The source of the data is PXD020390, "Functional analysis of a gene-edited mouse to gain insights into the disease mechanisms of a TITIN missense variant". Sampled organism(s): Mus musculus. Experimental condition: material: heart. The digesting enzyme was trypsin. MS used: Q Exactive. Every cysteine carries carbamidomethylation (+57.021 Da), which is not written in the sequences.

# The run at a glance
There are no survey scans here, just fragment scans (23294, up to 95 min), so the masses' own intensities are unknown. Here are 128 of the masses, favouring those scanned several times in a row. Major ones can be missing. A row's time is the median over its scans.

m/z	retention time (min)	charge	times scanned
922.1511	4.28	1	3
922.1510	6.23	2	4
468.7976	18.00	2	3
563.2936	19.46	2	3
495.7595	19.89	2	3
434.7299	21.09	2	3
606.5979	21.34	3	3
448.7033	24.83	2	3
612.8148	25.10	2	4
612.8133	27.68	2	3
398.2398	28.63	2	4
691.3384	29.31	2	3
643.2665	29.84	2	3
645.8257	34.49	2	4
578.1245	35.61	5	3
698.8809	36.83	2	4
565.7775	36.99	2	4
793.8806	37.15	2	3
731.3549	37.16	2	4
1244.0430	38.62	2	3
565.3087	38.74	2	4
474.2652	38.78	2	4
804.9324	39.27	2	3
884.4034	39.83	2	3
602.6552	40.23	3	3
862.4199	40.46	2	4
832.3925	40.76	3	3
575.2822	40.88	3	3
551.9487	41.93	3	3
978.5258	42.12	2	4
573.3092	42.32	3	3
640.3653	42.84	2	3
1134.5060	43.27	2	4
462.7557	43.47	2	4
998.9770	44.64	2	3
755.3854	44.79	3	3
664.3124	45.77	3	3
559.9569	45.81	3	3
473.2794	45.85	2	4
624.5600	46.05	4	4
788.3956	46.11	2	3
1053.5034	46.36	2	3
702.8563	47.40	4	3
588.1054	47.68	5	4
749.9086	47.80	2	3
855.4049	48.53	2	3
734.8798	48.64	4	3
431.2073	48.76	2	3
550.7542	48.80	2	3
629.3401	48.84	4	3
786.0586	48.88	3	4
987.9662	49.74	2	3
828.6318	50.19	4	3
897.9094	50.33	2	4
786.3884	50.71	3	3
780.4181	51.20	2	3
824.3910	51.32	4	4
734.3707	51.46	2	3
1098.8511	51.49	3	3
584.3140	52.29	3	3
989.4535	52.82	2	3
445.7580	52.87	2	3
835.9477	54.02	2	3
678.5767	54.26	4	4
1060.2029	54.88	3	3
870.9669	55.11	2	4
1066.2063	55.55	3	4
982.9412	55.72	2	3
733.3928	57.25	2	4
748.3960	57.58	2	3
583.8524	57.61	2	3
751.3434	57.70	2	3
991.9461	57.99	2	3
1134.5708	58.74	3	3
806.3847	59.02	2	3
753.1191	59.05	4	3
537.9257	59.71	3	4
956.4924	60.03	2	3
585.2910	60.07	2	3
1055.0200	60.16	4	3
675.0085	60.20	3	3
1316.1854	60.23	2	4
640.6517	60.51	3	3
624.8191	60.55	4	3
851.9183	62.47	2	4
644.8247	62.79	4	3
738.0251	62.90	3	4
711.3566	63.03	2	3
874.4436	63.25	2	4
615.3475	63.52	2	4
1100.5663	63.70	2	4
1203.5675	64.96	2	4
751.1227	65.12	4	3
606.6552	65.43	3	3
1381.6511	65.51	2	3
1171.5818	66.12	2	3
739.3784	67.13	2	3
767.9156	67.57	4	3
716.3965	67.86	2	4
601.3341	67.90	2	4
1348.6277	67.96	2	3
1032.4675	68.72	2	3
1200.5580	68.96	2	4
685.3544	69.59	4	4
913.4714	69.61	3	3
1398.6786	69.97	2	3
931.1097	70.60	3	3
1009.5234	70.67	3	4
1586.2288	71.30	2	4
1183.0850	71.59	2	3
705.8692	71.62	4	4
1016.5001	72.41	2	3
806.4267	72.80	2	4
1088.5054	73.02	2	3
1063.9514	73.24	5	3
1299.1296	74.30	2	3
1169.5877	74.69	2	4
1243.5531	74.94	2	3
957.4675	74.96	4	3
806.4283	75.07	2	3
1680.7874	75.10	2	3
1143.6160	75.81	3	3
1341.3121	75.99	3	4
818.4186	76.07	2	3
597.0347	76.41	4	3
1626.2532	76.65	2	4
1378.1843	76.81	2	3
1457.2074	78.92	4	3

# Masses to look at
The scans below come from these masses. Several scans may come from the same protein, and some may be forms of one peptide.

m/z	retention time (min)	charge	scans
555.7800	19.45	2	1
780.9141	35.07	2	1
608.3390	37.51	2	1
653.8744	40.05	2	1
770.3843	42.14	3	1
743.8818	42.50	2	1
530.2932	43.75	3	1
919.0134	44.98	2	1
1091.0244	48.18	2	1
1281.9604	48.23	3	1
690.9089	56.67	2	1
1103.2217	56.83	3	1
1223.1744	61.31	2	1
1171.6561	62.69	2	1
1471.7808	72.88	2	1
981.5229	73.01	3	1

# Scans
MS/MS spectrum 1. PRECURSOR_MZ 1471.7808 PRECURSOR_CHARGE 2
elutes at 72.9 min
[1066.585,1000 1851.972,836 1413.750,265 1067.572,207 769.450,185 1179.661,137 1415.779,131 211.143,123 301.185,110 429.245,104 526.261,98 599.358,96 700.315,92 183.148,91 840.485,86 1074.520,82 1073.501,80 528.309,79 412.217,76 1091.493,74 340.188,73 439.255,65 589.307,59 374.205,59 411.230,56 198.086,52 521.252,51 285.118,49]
Leading candidate: GSALSGASSPLYPLEVSFLPEAGLAVQGPK
Probability correct: 90%
Fragment matches:
* 183.15 = int PL-CO
* 198.09 = b3-H2O
* 211.14 = int PL
* 301.19 = y3
* 374.21 = int PLY
* 411.23 = y4-H2O
* 412.22 = y4-NH3
* 429.25 = y4
* 439.26 = int PLEV
* 526.26 = b7-H2O
* 528.31 = y5
* 700.32 = b9-H2O
* 769.45 = y8
* 840.49 = y9
* 1066.59 = y11
* 1073.50 = b12-H2O
* 1179.66 = y12
* 1413.75 = y14

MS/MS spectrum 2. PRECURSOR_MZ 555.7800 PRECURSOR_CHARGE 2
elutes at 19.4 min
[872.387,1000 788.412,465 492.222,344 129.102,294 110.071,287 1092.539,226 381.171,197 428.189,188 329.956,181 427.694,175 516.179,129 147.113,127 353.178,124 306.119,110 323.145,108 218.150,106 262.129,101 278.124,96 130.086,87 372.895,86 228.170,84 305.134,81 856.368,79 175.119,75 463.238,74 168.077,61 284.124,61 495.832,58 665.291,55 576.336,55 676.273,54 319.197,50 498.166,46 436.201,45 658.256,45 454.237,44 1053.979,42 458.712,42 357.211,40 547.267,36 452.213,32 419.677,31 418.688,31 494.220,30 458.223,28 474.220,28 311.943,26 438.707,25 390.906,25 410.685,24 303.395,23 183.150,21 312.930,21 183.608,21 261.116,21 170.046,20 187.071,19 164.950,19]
Leading candidate: QGHPDASVTAK
Probability correct: 99%
Fragment matches:
* 110.07 = H immonium
* 129.10 = y1-H2O
* 130.09 = y1-NH3
* 147.11 = y1
* 168.08 = b2-H2O
* 218.15 = y2
* 284.12 = int PDA
* 305.13 = b3-H2O
* 306.12 = b3-NH3
* 319.20 = y3
* 323.15 = b3
* 454.24 = y9-H2O 2+
* 463.24 = y9 2+
* 474.22 = b10-NH3 2+
* 547.27 = precursor-NH3 2+
* 576.34 = y6
* 676.27 = b7-NH3
* 788.41 = y8

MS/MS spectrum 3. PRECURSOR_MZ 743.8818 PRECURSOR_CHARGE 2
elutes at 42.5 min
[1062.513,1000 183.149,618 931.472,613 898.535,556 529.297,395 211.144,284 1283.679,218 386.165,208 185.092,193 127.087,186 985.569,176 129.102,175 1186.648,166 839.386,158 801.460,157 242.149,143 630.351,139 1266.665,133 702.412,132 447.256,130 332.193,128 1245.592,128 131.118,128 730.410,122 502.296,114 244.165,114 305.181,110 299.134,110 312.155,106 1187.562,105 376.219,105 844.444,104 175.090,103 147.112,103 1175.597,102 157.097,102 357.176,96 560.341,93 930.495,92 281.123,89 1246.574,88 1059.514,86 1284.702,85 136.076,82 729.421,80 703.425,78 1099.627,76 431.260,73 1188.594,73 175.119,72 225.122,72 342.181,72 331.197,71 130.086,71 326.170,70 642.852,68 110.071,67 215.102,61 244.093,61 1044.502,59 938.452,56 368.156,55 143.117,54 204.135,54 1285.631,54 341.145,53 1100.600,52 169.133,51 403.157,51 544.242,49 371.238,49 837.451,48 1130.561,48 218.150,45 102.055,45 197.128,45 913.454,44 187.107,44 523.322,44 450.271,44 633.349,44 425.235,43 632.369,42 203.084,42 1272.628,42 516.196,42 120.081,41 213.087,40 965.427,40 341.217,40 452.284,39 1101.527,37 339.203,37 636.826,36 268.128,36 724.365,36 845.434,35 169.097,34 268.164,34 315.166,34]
Leading candidate: VDPIMSDVTPTSPK
Probability correct: 90%
Fragment matches:
* 129.10 = y1-H2O
* 130.09 = y1-NH3
* 147.11 = y1
* 187.11 = a2
* 215.10 = b2
* 244.17 = y2
* 312.16 = b3
* 326.17 = int DPI
* 331.20 = y3
* 342.18 = int PIM
* 425.24 = b4
* 529.30 = y5
* 544.24 = int PIMSD
* 636.83 = y12 2+
* 844.44 = y8
* 913.45 = y9-H2O
* 931.47 = y9
* 1044.50 = y10-H2O
* 1062.51 = y10
* 1175.60 = y11

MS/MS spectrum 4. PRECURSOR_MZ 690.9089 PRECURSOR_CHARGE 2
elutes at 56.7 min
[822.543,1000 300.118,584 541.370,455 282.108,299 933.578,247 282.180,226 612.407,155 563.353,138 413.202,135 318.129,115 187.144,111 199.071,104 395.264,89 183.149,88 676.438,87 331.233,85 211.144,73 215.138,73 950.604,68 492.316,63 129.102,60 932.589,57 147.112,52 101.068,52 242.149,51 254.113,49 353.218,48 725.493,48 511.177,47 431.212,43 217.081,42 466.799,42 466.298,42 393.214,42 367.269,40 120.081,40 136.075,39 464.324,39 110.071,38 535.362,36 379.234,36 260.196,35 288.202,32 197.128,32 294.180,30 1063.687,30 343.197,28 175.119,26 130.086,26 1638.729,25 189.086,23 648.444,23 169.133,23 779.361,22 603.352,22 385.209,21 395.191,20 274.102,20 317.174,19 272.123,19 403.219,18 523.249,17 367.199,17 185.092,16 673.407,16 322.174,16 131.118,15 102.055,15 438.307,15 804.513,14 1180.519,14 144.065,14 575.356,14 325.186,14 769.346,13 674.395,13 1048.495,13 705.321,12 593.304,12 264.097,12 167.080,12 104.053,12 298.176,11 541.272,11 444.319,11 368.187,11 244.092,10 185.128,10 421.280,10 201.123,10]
Leading candidate: DTTLQPLAPIALK
Probability correct: 99%
Fragment matches:
* 129.10 = y1-H2O
* 130.09 = y1-NH3
* 147.11 = y1
* 183.15 = int PL-CO
* 185.13 = int LA
* 187.14 = int TL-CO
* 189.09 = a2
* 197.13 = int TL-H2O
* 199.07 = b2-H2O
* 211.14 = int PL
* 215.14 = int TL
* 217.08 = b2
* 242.15 = int LQ
* 260.20 = y2
* 282.18 = int PLA
* 300.12 = b3-H2O
* 318.13 = b3
* 325.19 = int TLQ-H2O
* 331.23 = y3
* 343.20 = int TLQ
* 353.22 = int APIA
* 379.23 = int PLAP
* 395.26 = int LAPI
* 403.22 = a4
* 413.20 = b4-H2O
* 431.21 = b4
* 444.32 = y4
* 492.32 = int PLAPI
* 541.37 = y5
* 563.35 = int PLAPIA
* 612.41 = y6
* 725.49 = y7
* 822.54 = y8
* 933.58 = y9-NH3
* 950.60 = y9
* 1063.69 = y10

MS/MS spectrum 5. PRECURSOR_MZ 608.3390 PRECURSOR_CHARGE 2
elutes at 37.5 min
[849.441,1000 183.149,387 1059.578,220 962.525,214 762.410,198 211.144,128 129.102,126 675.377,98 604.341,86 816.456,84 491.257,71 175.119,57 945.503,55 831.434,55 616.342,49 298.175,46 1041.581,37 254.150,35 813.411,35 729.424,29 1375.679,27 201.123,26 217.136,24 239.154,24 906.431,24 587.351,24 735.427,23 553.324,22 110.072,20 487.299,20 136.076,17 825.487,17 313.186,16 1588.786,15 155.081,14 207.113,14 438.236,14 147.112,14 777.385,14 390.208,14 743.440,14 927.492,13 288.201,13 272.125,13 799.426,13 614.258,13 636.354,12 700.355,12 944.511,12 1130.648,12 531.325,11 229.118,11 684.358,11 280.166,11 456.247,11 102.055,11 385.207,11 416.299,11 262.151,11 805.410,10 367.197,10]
Leading candidate: GVPISSALTQSR
Probability correct: 99%
Fragment matches:
* 129.10 = a2
* 175.12 = y1
* 183.15 = int PI-CO
* 201.12 = int IS
* 211.14 = int PI
* 254.15 = b3
* 262.15 = y2
* 280.17 = int PIS-H2O
* 298.18 = int PIS
* 385.21 = int PISS
* 390.21 = y3
* 456.25 = int PISSA
* 491.26 = y4
* 604.34 = y5
* 675.38 = y6
* 762.41 = y7
* 831.43 = y8-H2O
* 849.44 = y8
* 944.51 = y9-H2O
* 945.50 = y9-NH3
* 962.53 = y9
* 1059.58 = y10

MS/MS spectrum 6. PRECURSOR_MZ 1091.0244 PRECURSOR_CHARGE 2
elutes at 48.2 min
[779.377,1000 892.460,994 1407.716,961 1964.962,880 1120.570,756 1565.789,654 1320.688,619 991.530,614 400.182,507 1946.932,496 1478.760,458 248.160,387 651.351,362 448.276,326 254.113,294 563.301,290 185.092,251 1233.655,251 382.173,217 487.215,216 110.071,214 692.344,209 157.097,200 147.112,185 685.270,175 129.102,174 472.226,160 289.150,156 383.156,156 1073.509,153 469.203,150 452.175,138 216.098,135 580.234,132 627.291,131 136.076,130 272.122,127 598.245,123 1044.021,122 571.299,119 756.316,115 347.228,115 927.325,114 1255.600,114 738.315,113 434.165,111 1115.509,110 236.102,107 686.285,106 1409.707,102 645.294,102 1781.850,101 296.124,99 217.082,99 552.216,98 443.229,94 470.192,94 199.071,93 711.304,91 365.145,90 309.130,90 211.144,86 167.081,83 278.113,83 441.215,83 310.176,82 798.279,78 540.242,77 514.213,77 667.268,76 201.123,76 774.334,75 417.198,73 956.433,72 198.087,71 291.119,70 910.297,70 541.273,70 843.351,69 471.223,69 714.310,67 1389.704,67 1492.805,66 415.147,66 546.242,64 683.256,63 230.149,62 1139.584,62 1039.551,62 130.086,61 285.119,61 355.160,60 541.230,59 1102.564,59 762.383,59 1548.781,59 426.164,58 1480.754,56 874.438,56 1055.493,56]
Leading candidate: ESPSSQSASSLEVLSEDTVTK
Probability correct: 99%
Fragment matches:
* 129.10 = y1-H2O
* 130.09 = y1-NH3
* 147.11 = y1
* 157.10 = int SP-CO
* 167.08 = int SP-H2O
* 185.09 = int SP
* 198.09 = int SQ-H2O
* 199.07 = b2-H2O
* 201.12 = int SL
* 216.10 = int SQ
* 217.08 = b2
* 230.15 = y2-H2O
* 248.16 = y2
* 254.11 = int SPS-H2O
* 272.12 = int SPS
* 296.12 = b3-H2O
* 347.23 = y3
* 383.16 = b4-H2O
* 400.18 = int PSSQ
* 417.20 = int SSLE
* 448.28 = y4
* 470.19 = b5-H2O
* 487.22 = int PSSQS
* 563.30 = y5
* 598.25 = b6-H2O
* 692.34 = y6
* 756.32 = b8-H2O
* 779.38 = y7
* 843.35 = b9-H2O
* 892.46 = y8
* 991.53 = y9
* 1102.56 = y10-H2O
* 1120.57 = y10
* 1233.66 = y11
* 1320.69 = y12
* 1389.70 = y13-H2O
* 1407.72 = y13
* 1478.76 = y14
* 1565.79 = y15
* 1964.96 = y19

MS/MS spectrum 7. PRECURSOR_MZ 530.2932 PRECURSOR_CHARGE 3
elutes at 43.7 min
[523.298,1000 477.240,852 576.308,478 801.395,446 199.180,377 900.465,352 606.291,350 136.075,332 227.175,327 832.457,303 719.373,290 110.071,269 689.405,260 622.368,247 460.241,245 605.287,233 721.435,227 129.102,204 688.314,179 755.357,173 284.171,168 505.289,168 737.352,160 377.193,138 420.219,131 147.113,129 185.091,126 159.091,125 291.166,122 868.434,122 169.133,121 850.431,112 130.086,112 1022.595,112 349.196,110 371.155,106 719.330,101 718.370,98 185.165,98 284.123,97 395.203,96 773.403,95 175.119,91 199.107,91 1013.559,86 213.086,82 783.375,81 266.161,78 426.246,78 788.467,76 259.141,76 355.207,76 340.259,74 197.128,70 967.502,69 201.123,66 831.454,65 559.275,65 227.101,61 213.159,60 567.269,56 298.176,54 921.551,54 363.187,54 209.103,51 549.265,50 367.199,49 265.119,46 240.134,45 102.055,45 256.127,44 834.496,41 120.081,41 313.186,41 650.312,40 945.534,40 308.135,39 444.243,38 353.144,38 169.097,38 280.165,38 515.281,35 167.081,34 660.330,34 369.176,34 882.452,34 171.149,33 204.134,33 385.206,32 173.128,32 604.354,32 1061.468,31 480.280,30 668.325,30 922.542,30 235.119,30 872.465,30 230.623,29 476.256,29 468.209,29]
Leading candidate: DPASPVTSLVVPAAHK
Probability correct: 98%
Fragment matches:
* 110.07 = H immonium
* 129.10 = y1-H2O
* 130.09 = y1-NH3
* 147.11 = y1
* 185.09 = a2
* 213.09 = b2
* 240.13 = int PAA
* 256.13 = a3
* 266.16 = y2-H2O
* 280.17 = int PVT-H2O
* 284.12 = b3
* 284.17 = y2
* 298.18 = int PVT
* 353.14 = b4-H2O
* 355.21 = y3
* 371.16 = b4
* 377.19 = int PAAH
* 385.21 = int SPVT
* 426.25 = y4
* 468.21 = b5
* 523.30 = y5
* 549.27 = b6-H2O
* 567.27 = b6
* 622.37 = y6
* 650.31 = b7-H2O
* 668.33 = b7
* 721.44 = y7
* 737.35 = b8-H2O
* 755.36 = b8
* 850.43 = b9-H2O
* 868.43 = b9
* 921.55 = y9
* 967.50 = b10
* 1022.60 = y10

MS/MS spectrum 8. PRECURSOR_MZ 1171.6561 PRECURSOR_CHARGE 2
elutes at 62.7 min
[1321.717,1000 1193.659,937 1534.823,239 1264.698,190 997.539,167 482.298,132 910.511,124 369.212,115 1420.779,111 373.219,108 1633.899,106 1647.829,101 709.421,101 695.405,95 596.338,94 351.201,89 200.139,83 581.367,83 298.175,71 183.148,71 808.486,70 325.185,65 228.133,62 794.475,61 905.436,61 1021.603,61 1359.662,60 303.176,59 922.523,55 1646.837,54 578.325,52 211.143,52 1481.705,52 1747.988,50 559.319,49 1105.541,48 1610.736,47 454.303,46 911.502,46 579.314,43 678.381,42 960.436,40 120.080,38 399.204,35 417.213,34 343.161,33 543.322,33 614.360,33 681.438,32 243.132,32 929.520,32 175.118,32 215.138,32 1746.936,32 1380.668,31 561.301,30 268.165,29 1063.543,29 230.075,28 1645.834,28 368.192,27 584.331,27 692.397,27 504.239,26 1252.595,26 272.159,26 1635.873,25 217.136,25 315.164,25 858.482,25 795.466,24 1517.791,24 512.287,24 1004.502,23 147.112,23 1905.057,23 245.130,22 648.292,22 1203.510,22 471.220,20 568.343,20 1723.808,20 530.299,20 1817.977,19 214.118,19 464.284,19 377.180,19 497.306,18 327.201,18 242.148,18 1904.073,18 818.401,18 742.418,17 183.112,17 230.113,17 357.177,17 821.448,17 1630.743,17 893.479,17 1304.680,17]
Leading candidate: NLPISALVNVGAPVSPAQAGLPTR
Probability correct: 90%
Fragment matches:
* 175.12 = y1
* 183.15 = int LP-CO
* 200.14 = a2
* 211.14 = int LP
* 214.12 = int VN
* 228.13 = b2
* 242.15 = int AGL
* 268.17 = int APV
* 272.16 = int ISA
* 298.18 = int PIS
* 325.19 = b3
* 327.20 = int LVN
* 368.19 = int PAQA
* 369.21 = int PISA
* 373.22 = y3
* 482.30 = int PISAL
* 543.32 = y5
* 568.34 = a6
* 578.33 = b6-H2O
* 579.31 = b6-NH3
* 581.37 = int PISALV
* 596.34 = b6
* 614.36 = y6
* 692.40 = b7-NH3
* 709.42 = b7
* 742.42 = y7
* 808.49 = b8
* 893.48 = y9-NH3
* 910.51 = y9
* 922.52 = b9
* 997.54 = y10
* 1021.60 = b10
* 1193.66 = y12
* 1264.70 = y13
* 1304.68 = y14-NH3
* 1321.72 = y14
* 1420.78 = y15
* 1517.79 = y16-NH3
* 1534.82 = y16
* 1633.90 = y17
* 1905.06 = y20
Looks chimeric with: ASFTNVIETQFTVSGLTEDQR (2+), giving y2 303.18, y5 648.29, y7 818.40, y9 1004.50, y10 1105.54, y12 1380.67

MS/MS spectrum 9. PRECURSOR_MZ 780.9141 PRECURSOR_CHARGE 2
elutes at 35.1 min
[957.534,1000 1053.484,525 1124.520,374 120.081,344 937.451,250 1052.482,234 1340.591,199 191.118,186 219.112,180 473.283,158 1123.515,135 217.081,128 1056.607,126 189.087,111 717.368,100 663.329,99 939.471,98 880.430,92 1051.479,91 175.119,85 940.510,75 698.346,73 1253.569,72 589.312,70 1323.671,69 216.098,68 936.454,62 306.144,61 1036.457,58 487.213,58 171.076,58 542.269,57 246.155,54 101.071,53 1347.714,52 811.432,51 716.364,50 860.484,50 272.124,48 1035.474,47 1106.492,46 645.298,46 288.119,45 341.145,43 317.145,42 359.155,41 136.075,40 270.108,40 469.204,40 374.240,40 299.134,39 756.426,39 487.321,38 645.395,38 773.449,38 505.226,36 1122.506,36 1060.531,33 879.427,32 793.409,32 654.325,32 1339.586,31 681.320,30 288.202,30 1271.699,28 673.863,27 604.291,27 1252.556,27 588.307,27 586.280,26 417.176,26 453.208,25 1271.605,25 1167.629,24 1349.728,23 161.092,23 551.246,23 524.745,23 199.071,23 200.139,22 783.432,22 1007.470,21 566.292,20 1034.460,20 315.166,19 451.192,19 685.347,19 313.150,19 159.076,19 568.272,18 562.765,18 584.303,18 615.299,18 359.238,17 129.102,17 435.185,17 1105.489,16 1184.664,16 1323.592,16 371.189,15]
Leading candidate: TSTSQVPSQGTLNLK
Probability correct: 99%
Fragment matches:
* 101.07 = Q immonium
* 129.10 = y1-H2O
* 161.09 = a2
* 171.08 = b2-H2O
* 189.09 = b2
* 272.12 = b3-H2O
* 299.13 = int TSQ-H2O
* 313.15 = int PSQ
* 315.17 = int SQV
* 317.15 = int TSQ
* 359.16 = b4-H2O
* 374.24 = y3
* 487.21 = b5-H2O
* 487.32 = y4
* 505.23 = b5
* 584.30 = int PSQGTL
* 586.28 = b6-H2O
* 604.29 = b6
* 645.40 = y6
* 756.43 = y7-NH3
* 773.45 = y7
* 860.48 = y8
* 940.51 = y9-NH3
* 957.53 = y9
* 1056.61 = y10
* 1167.63 = y11-NH3
* 1184.66 = y11
* 1271.70 = y12

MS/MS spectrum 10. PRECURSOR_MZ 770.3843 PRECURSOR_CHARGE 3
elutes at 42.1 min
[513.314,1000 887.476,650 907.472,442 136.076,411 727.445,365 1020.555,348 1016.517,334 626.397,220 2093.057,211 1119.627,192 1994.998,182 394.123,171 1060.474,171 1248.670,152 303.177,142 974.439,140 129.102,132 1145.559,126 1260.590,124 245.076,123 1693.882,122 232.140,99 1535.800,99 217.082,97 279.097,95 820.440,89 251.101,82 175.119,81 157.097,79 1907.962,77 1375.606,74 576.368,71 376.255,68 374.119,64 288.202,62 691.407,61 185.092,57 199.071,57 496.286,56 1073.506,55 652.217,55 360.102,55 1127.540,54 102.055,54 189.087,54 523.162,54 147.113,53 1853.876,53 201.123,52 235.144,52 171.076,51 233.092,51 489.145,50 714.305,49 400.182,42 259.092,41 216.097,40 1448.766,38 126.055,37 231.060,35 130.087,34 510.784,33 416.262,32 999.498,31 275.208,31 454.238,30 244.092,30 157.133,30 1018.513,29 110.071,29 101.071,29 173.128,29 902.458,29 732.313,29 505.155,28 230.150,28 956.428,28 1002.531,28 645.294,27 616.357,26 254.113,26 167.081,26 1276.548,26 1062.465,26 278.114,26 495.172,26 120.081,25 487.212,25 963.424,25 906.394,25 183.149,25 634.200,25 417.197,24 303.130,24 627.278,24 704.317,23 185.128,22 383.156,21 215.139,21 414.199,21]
Relative to scan 6, the neutral mass is about 128.10 Da heavier. The peaks in common include scan 6's b2 and y1. Shifted by that mass: scan 6's y2 to 376.26 (y3 here), y4 to 576.37 (y5 here), y6 to 820.44 (y7 here), y7 to 907.47 (y8 here), y8 to 1020.56 (y9 here).
Leading candidate: ESPSSQSASSLEVLSEDTVTKK
Probability correct: 99%
Fragment matches:
* 101.07 = Q immonium
* 102.06 = a1
* 129.10 = y1-H2O
* 130.09 = y1-NH3
* 147.11 = y1
* 189.09 = a2
* 199.07 = b2-H2O
* 217.08 = b2
* 275.21 = y2
* 303.13 = int SSQ
* 376.26 = y3
* 383.16 = b4-H2O
* 400.18 = int PSSQ
* 417.20 = int SSLE
* 454.24 = y8 2+
* 487.21 = int PSSQS
* 510.78 = y9 2+
* 576.37 = y5
* 820.44 = y7
* 907.47 = y8
* 1020.56 = y9
* 1073.51 = b21-NH3 2+
* 1119.63 = y10
* 1248.67 = y11
* 1693.88 = y16
* 2093.06 = y20
Looks chimeric with: YDDEECTLPIAGR (2+), giving y1 175.12, y2 232.14, b2 279.10, y3 303.18, b3 394.12, y4 416.26, y5 513.31, y6 626.40, y7 727.45, y8 887.48, y9 1016.52, y10 1145.56, y11 1260.59, y12 1375.61

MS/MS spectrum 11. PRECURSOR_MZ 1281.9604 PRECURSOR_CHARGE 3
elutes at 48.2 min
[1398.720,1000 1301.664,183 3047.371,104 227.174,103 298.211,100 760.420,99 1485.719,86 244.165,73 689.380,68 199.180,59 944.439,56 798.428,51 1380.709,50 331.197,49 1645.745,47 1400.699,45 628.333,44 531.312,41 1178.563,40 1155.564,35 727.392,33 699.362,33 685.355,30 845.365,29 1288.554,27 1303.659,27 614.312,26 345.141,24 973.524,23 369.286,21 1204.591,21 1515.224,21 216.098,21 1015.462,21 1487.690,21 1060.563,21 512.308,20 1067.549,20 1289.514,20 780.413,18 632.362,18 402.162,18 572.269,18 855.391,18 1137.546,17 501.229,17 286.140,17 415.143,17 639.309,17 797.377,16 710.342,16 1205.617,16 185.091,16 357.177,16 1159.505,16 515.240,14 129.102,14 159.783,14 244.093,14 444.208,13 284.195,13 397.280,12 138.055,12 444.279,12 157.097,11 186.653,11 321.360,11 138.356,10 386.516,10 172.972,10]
Leading candidate: LLAVDSGAAPSDDKGSSAVTNELCSPPGSSNVAGTSLSPK
Probability correct: 90%
Fragment matches:
* 129.10 = y1-H2O
* 157.10 = y3-H2O 2+
* 185.09 = int PS
* 199.18 = a2
* 216.10 = int TN
* 227.17 = b2
* 244.09 = int NE
* 244.17 = y2
* 284.20 = int LAV
* 286.14 = int AVD
* 298.21 = b3
* 331.20 = y3
* 345.14 = int TNE
* 357.18 = int NEL
* 369.29 = a4
* 397.28 = b4
* 415.14 = int PSDD
* 444.21 = int VTNE
* 444.28 = y4
* 512.31 = b5
* 531.31 = y5
* 632.36 = y6
* 689.38 = y7
* 727.39 = b8
* 760.42 = y8
* 780.41 = b9-H2O
* 798.43 = b9
* 973.52 = y10
* 1060.56 = y11
* 1301.66 = y14
* 1380.71 = y15-H2O
* 1398.72 = y15

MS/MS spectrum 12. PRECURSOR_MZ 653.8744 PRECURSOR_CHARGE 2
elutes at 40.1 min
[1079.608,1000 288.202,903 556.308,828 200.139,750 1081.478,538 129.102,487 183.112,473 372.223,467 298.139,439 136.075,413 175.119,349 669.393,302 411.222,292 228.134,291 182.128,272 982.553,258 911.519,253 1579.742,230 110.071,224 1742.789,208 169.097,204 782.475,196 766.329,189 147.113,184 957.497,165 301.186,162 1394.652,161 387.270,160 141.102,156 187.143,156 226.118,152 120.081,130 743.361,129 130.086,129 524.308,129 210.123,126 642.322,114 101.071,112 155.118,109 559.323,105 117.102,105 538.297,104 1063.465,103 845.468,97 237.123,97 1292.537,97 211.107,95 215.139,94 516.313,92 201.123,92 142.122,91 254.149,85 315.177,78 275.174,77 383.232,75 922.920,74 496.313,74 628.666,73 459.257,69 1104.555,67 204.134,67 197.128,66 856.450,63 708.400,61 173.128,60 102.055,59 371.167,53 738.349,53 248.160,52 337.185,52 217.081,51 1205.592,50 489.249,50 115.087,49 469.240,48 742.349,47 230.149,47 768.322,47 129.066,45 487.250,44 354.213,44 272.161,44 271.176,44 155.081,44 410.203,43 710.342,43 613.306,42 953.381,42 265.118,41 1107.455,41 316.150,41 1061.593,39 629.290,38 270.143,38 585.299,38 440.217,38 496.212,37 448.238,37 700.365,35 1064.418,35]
Leading candidate: QVPAEILPSPQK
Probability correct: 99%
Fragment matches:
* 101.07 = a1
* 102.06 = E immonium
* 129.10 = y1-H2O
* 130.09 = y1-NH3
* 147.11 = y1
* 200.14 = a2
* 210.12 = b2-H2O
* 211.11 = b2-NH3
* 228.13 = b2
* 275.17 = y2
* 298.14 = int PAE
* 354.21 = y3-H2O
* 372.22 = y3
* 383.23 = y7-NH3 2+
* 410.20 = int PSPQ
* 411.22 = int PAEI
* 459.26 = y4
* 524.31 = int PAEIL
* 538.30 = y5-H2O
* 556.31 = y5
* 669.39 = y6
* 782.48 = y7
* 911.52 = y8
* 982.55 = y9
* 1061.59 = y10-H2O
* 1079.61 = y10
Looks chimeric with: VQASLAANTFTITGHAETK (3+), giving y2 248.16, y4 448.24, y5 585.30, y6 642.32, b9 856.45, y9 957.50

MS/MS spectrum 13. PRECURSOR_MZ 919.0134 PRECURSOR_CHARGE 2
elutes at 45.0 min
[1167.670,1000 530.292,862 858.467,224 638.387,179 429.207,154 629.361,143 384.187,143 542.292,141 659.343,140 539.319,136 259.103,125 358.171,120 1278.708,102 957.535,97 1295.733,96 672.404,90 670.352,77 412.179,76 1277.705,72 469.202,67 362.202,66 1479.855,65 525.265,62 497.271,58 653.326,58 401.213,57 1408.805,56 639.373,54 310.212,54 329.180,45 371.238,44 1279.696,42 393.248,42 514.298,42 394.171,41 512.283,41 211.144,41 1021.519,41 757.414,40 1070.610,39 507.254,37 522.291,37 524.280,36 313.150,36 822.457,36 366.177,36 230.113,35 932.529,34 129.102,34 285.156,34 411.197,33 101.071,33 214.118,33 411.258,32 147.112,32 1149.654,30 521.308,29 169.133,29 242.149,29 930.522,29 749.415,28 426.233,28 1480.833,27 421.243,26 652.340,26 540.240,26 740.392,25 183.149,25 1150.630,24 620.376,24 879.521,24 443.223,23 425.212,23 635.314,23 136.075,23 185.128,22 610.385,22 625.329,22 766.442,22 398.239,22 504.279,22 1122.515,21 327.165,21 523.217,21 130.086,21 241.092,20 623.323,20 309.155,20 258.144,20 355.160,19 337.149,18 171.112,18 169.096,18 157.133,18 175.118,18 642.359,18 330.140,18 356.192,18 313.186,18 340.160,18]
Leading candidate: GSNVALQPLVTQVPASQK
Probability correct: 99%
Fragment matches:
* 101.07 = Q immonium
* 129.10 = y1-H2O
* 130.09 = y1-NH3
* 147.11 = y1
* 157.13 = int AL-CO
* 169.10 = int PA
* 171.11 = int VA
* 183.15 = int PL-CO
* 185.13 = int AL
* 211.14 = int PL
* 214.12 = int NV
* 230.11 = int TQ
* 241.09 = b3-H2O
* 242.15 = int LQ
* 258.14 = y2-NH3
* 259.10 = b3
* 285.16 = int NVA
* 310.21 = int PLV
* 313.19 = int ALQ
* 329.18 = int VTQ
* 340.16 = b4-H2O
* 358.17 = b4
* 362.20 = y3
* 384.19 = int PASQ
* 398.24 = int NVAL
* 401.21 = a5
* 411.20 = b5-H2O
* 411.26 = int PLVT
* 412.18 = b5-NH3
* 426.23 = int TQVP
* 429.21 = b5
* 512.28 = y5-H2O
* 514.30 = a6
* 524.28 = b6-H2O
* 525.27 = b6-NH3
* 530.29 = y5
* 539.32 = int PLVTQ
* 542.29 = b6
* 629.36 = y6
* 638.39 = int PLVTQV
* 642.36 = a7
* 652.34 = b7-H2O
* 653.33 = b7-NH3
* 670.35 = b7
* 740.39 = y7-NH3
* 757.41 = y7
* 858.47 = y8
* 957.54 = y9
* 1070.61 = y10
* 1149.65 = y11-H2O
* 1167.67 = y11
* 1278.71 = y12-NH3
* 1295.73 = y12
* 1408.81 = y13
* 1479.86 = y14

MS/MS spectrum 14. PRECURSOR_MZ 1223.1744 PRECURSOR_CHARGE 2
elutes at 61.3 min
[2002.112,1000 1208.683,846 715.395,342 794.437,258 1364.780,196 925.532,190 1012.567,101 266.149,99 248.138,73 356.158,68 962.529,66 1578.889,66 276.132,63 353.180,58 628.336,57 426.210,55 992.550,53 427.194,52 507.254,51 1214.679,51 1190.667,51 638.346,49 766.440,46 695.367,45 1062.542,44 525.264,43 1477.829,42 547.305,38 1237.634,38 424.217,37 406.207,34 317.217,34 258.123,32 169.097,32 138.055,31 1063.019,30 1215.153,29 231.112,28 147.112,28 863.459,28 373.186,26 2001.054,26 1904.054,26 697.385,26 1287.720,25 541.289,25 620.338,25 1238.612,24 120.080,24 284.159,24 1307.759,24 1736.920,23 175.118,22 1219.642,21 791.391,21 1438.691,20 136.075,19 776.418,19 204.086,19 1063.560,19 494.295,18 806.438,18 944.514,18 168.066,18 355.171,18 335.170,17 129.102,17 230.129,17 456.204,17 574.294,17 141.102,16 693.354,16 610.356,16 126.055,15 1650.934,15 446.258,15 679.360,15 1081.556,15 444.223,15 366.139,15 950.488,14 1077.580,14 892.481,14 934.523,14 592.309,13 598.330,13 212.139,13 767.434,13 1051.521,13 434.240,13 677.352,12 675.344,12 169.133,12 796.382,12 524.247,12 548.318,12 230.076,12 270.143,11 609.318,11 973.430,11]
Leading candidate: QFPAPPASATLGVPVSPLPATEGLK
Probability correct: 99%
Fragment matches:
* 120.08 = F immonium
* 129.10 = y1-H2O
* 141.10 = int PA-CO
* 147.11 = y1
* 169.10 = int PA
* 248.14 = a2
* 258.12 = b2-H2O
* 266.15 = int PAP
* 270.14 = int PAT
* 276.13 = b2
* 284.16 = int PVS
* 317.22 = y3
* 353.18 = int PPAS
* 355.17 = b3-H2O
* 356.16 = b3-NH3
* 373.19 = b3
* 424.22 = int PPASA
* 426.21 = b4-H2O
* 427.19 = b4-NH3
* 434.24 = int PAPPA
* 444.22 = b4
* 446.26 = y4
* 456.20 = int PATEG
* 494.30 = int PVSPL
* 524.25 = b5-NH3
* 525.26 = int PPASAT
* 547.31 = y5
* 609.32 = int PLPATE
* 697.39 = y7-H2O
* 715.40 = y7
* 925.53 = y9
* 944.51 = y20-NH3 2+
* 992.55 = y21-H2O 2+
* 1012.57 = y10
* 1063.56 = b11-H2O
* 1081.56 = b11
* 1190.67 = y12-H2O
* 1208.68 = y12
* 1219.64 = b13-H2O
* 1237.63 = b13
* 1307.76 = y13
* 1364.78 = y14
* 1578.89 = y16
* 2002.11 = y21

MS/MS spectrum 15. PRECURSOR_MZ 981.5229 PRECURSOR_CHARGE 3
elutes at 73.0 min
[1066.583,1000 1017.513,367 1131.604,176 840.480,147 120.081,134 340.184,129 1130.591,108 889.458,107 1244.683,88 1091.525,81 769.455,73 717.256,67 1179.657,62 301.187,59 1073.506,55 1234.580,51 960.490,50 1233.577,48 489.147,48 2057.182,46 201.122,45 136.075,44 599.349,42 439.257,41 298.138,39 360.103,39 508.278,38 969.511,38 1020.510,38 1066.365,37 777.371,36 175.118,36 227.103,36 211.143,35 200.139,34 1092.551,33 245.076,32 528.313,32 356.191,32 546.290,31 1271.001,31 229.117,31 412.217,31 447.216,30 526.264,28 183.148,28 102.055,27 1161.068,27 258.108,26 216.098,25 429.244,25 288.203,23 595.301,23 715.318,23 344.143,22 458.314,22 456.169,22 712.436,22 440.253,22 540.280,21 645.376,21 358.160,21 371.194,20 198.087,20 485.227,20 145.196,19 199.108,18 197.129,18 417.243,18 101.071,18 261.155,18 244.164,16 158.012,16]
Same neutral mass as scan 1, in a different charge state and at about the same time. Shared peaks include that scan's y3, y4, y5, y8, y9, y11 and y12.
Leading candidate: GSALSGASSPLYPLEVSFLPEAGLAVQGPK
Probability correct: 90%
Fragment matches:
* 101.07 = Q immonium
* 102.06 = E immonium
* 120.08 = F immonium
* 136.08 = Y immonium
* 183.15 = int PL-CO
* 198.09 = b3-H2O
* 199.11 = int PE-CO
* 201.12 = int LS
* 211.14 = int PL
* 216.10 = b3
* 227.10 = int PE
* 229.12 = int EV
* 244.16 = y2
* 258.11 = int EAG
* 298.14 = int PEA
* 301.19 = y3
* 340.18 = int PLE
* 356.19 = int AVQG
* 371.19 = int EAGL
* 412.22 = y4-NH3
* 429.24 = y4
* 439.26 = int PLEV
* 526.26 = b7-H2O
* 528.31 = y5
* 599.35 = y6
* 712.44 = y7
* 769.46 = y8
* 840.48 = y9
* 1066.58 = y11
* 1073.51 = b12-H2O
* 1091.53 = b12
* 1179.66 = y12

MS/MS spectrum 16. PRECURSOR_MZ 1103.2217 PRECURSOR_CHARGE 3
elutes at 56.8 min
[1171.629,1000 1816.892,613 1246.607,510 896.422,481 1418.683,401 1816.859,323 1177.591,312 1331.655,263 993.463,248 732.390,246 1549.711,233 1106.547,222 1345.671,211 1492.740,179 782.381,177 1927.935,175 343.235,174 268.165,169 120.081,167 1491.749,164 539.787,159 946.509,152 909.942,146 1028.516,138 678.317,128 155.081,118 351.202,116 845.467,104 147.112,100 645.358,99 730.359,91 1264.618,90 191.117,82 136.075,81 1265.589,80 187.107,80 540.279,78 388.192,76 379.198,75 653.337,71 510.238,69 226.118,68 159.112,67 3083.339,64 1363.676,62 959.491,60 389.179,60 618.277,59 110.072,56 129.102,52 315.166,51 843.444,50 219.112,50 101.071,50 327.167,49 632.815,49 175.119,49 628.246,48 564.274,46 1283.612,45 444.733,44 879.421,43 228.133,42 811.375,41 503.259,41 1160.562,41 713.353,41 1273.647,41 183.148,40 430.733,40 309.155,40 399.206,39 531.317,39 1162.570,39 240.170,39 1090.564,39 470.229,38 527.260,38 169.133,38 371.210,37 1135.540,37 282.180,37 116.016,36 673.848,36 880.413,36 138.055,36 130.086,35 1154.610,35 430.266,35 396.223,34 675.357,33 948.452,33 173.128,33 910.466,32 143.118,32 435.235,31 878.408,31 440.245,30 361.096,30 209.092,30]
Leading candidate: AFPSHLENPLASVQPGLMSCPQTLSNTSPVK
Probability correct: 99%
Fragment matches:
* 101.07 = Q immonium
* 110.07 = H immonium
* 120.08 = F immonium
* 129.10 = y1-H2O
* 130.09 = y1-NH3
* 147.11 = y1
* 155.08 = int PG
* 159.11 = int SV-CO
* 187.11 = int SV
* 191.12 = a2
* 219.11 = b2
* 226.12 = int QP
* 228.13 = int VQ
* 268.17 = int PGL
* 282.18 = int PLA
* 315.17 = int SVQ
* 327.17 = b6 2+
* 343.24 = y3
* 396.22 = int NPLA
* 399.21 = int PGLM
* 430.27 = y4
* 435.24 = int PSHL
* 440.25 = int PQTL
* 531.32 = y5
* 564.27 = int PSHLE
* 632.82 = b12 2+
* 645.36 = y6
* 653.34 = b6
* 673.85 = b13-NH3 2+
* 678.32 = int PSHLEN
* 732.39 = y7
* 782.38 = b7
* 845.47 = y8
* 878.41 = b8-H2O
* 896.42 = b8
* 946.51 = y9
* 993.46 = b9
* 1106.55 = b10
* 1154.61 = y11-NH3
* 1160.56 = b11-NH3
* 1171.63 = y11
* 1177.59 = b11
* 1246.61 = b12-H2O
* 1264.62 = b12
* 1331.66 = y12
* 1345.67 = b13-H2O
* 1363.68 = b13
* 1418.68 = y13
* 1491.75 = b14
* 1492.74 = b14 M+1
* 1549.71 = y14
* 1816.89 = y17
* 1927.94 = y18-NH3

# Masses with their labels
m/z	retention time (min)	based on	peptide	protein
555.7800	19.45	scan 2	QGHPDASVTAK	Naca
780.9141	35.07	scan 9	TSTSQVPSQGTLNLK	Naca
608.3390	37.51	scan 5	GVPISSALTQSR	Naca
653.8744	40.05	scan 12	QVPAEILPSPQK	Naca
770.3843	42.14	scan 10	ESPSSQSASSLEVLSEDTVTKK	Naca
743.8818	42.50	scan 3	VDPIMSDVTPTSPK	Naca
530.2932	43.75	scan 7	DPASPVTSLVVPAAHK	Naca
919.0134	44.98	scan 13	GSNVALQPLVTQVPASQK	Naca
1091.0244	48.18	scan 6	ESPSSQSASSLEVLSEDTVTK	Naca
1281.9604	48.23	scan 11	LLAVDSGAAPSDDKGSSAVTNELCSPPGSSNVAGTSLSPK	Naca
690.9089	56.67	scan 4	DTTLQPLAPIALK	Naca
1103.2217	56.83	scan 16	AFPSHLENPLASVQPGLMSCPQTLSNTSPVK	Naca
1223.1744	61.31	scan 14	QFPAPPASATLGVPVSPLPATEGLK	Naca
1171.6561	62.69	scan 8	NLPISALVNVGAPVSPAQAGLPTR	Naca
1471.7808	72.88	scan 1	GSALSGASSPLYPLEVSFLPEAGLAVQGPK	Naca
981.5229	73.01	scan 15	GSALSGASSPLYPLEVSFLPEAGLAVQGPK	Naca

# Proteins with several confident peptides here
- Scans 1, 2, 3, 4, 5, 6, 7, 8, 9, 10, 11, 12, 13, 14, 15 and 16: 15 peptides of Nascent polypeptide-associated complex subunit alpha, muscle-specific form (Naca, P70670). These scans cover residues 179-193, 205-247, 331-370, 377-394, 439-503, 505-539, 680-690, 710-739, 782-793 and 811-824 of its 2187 residues.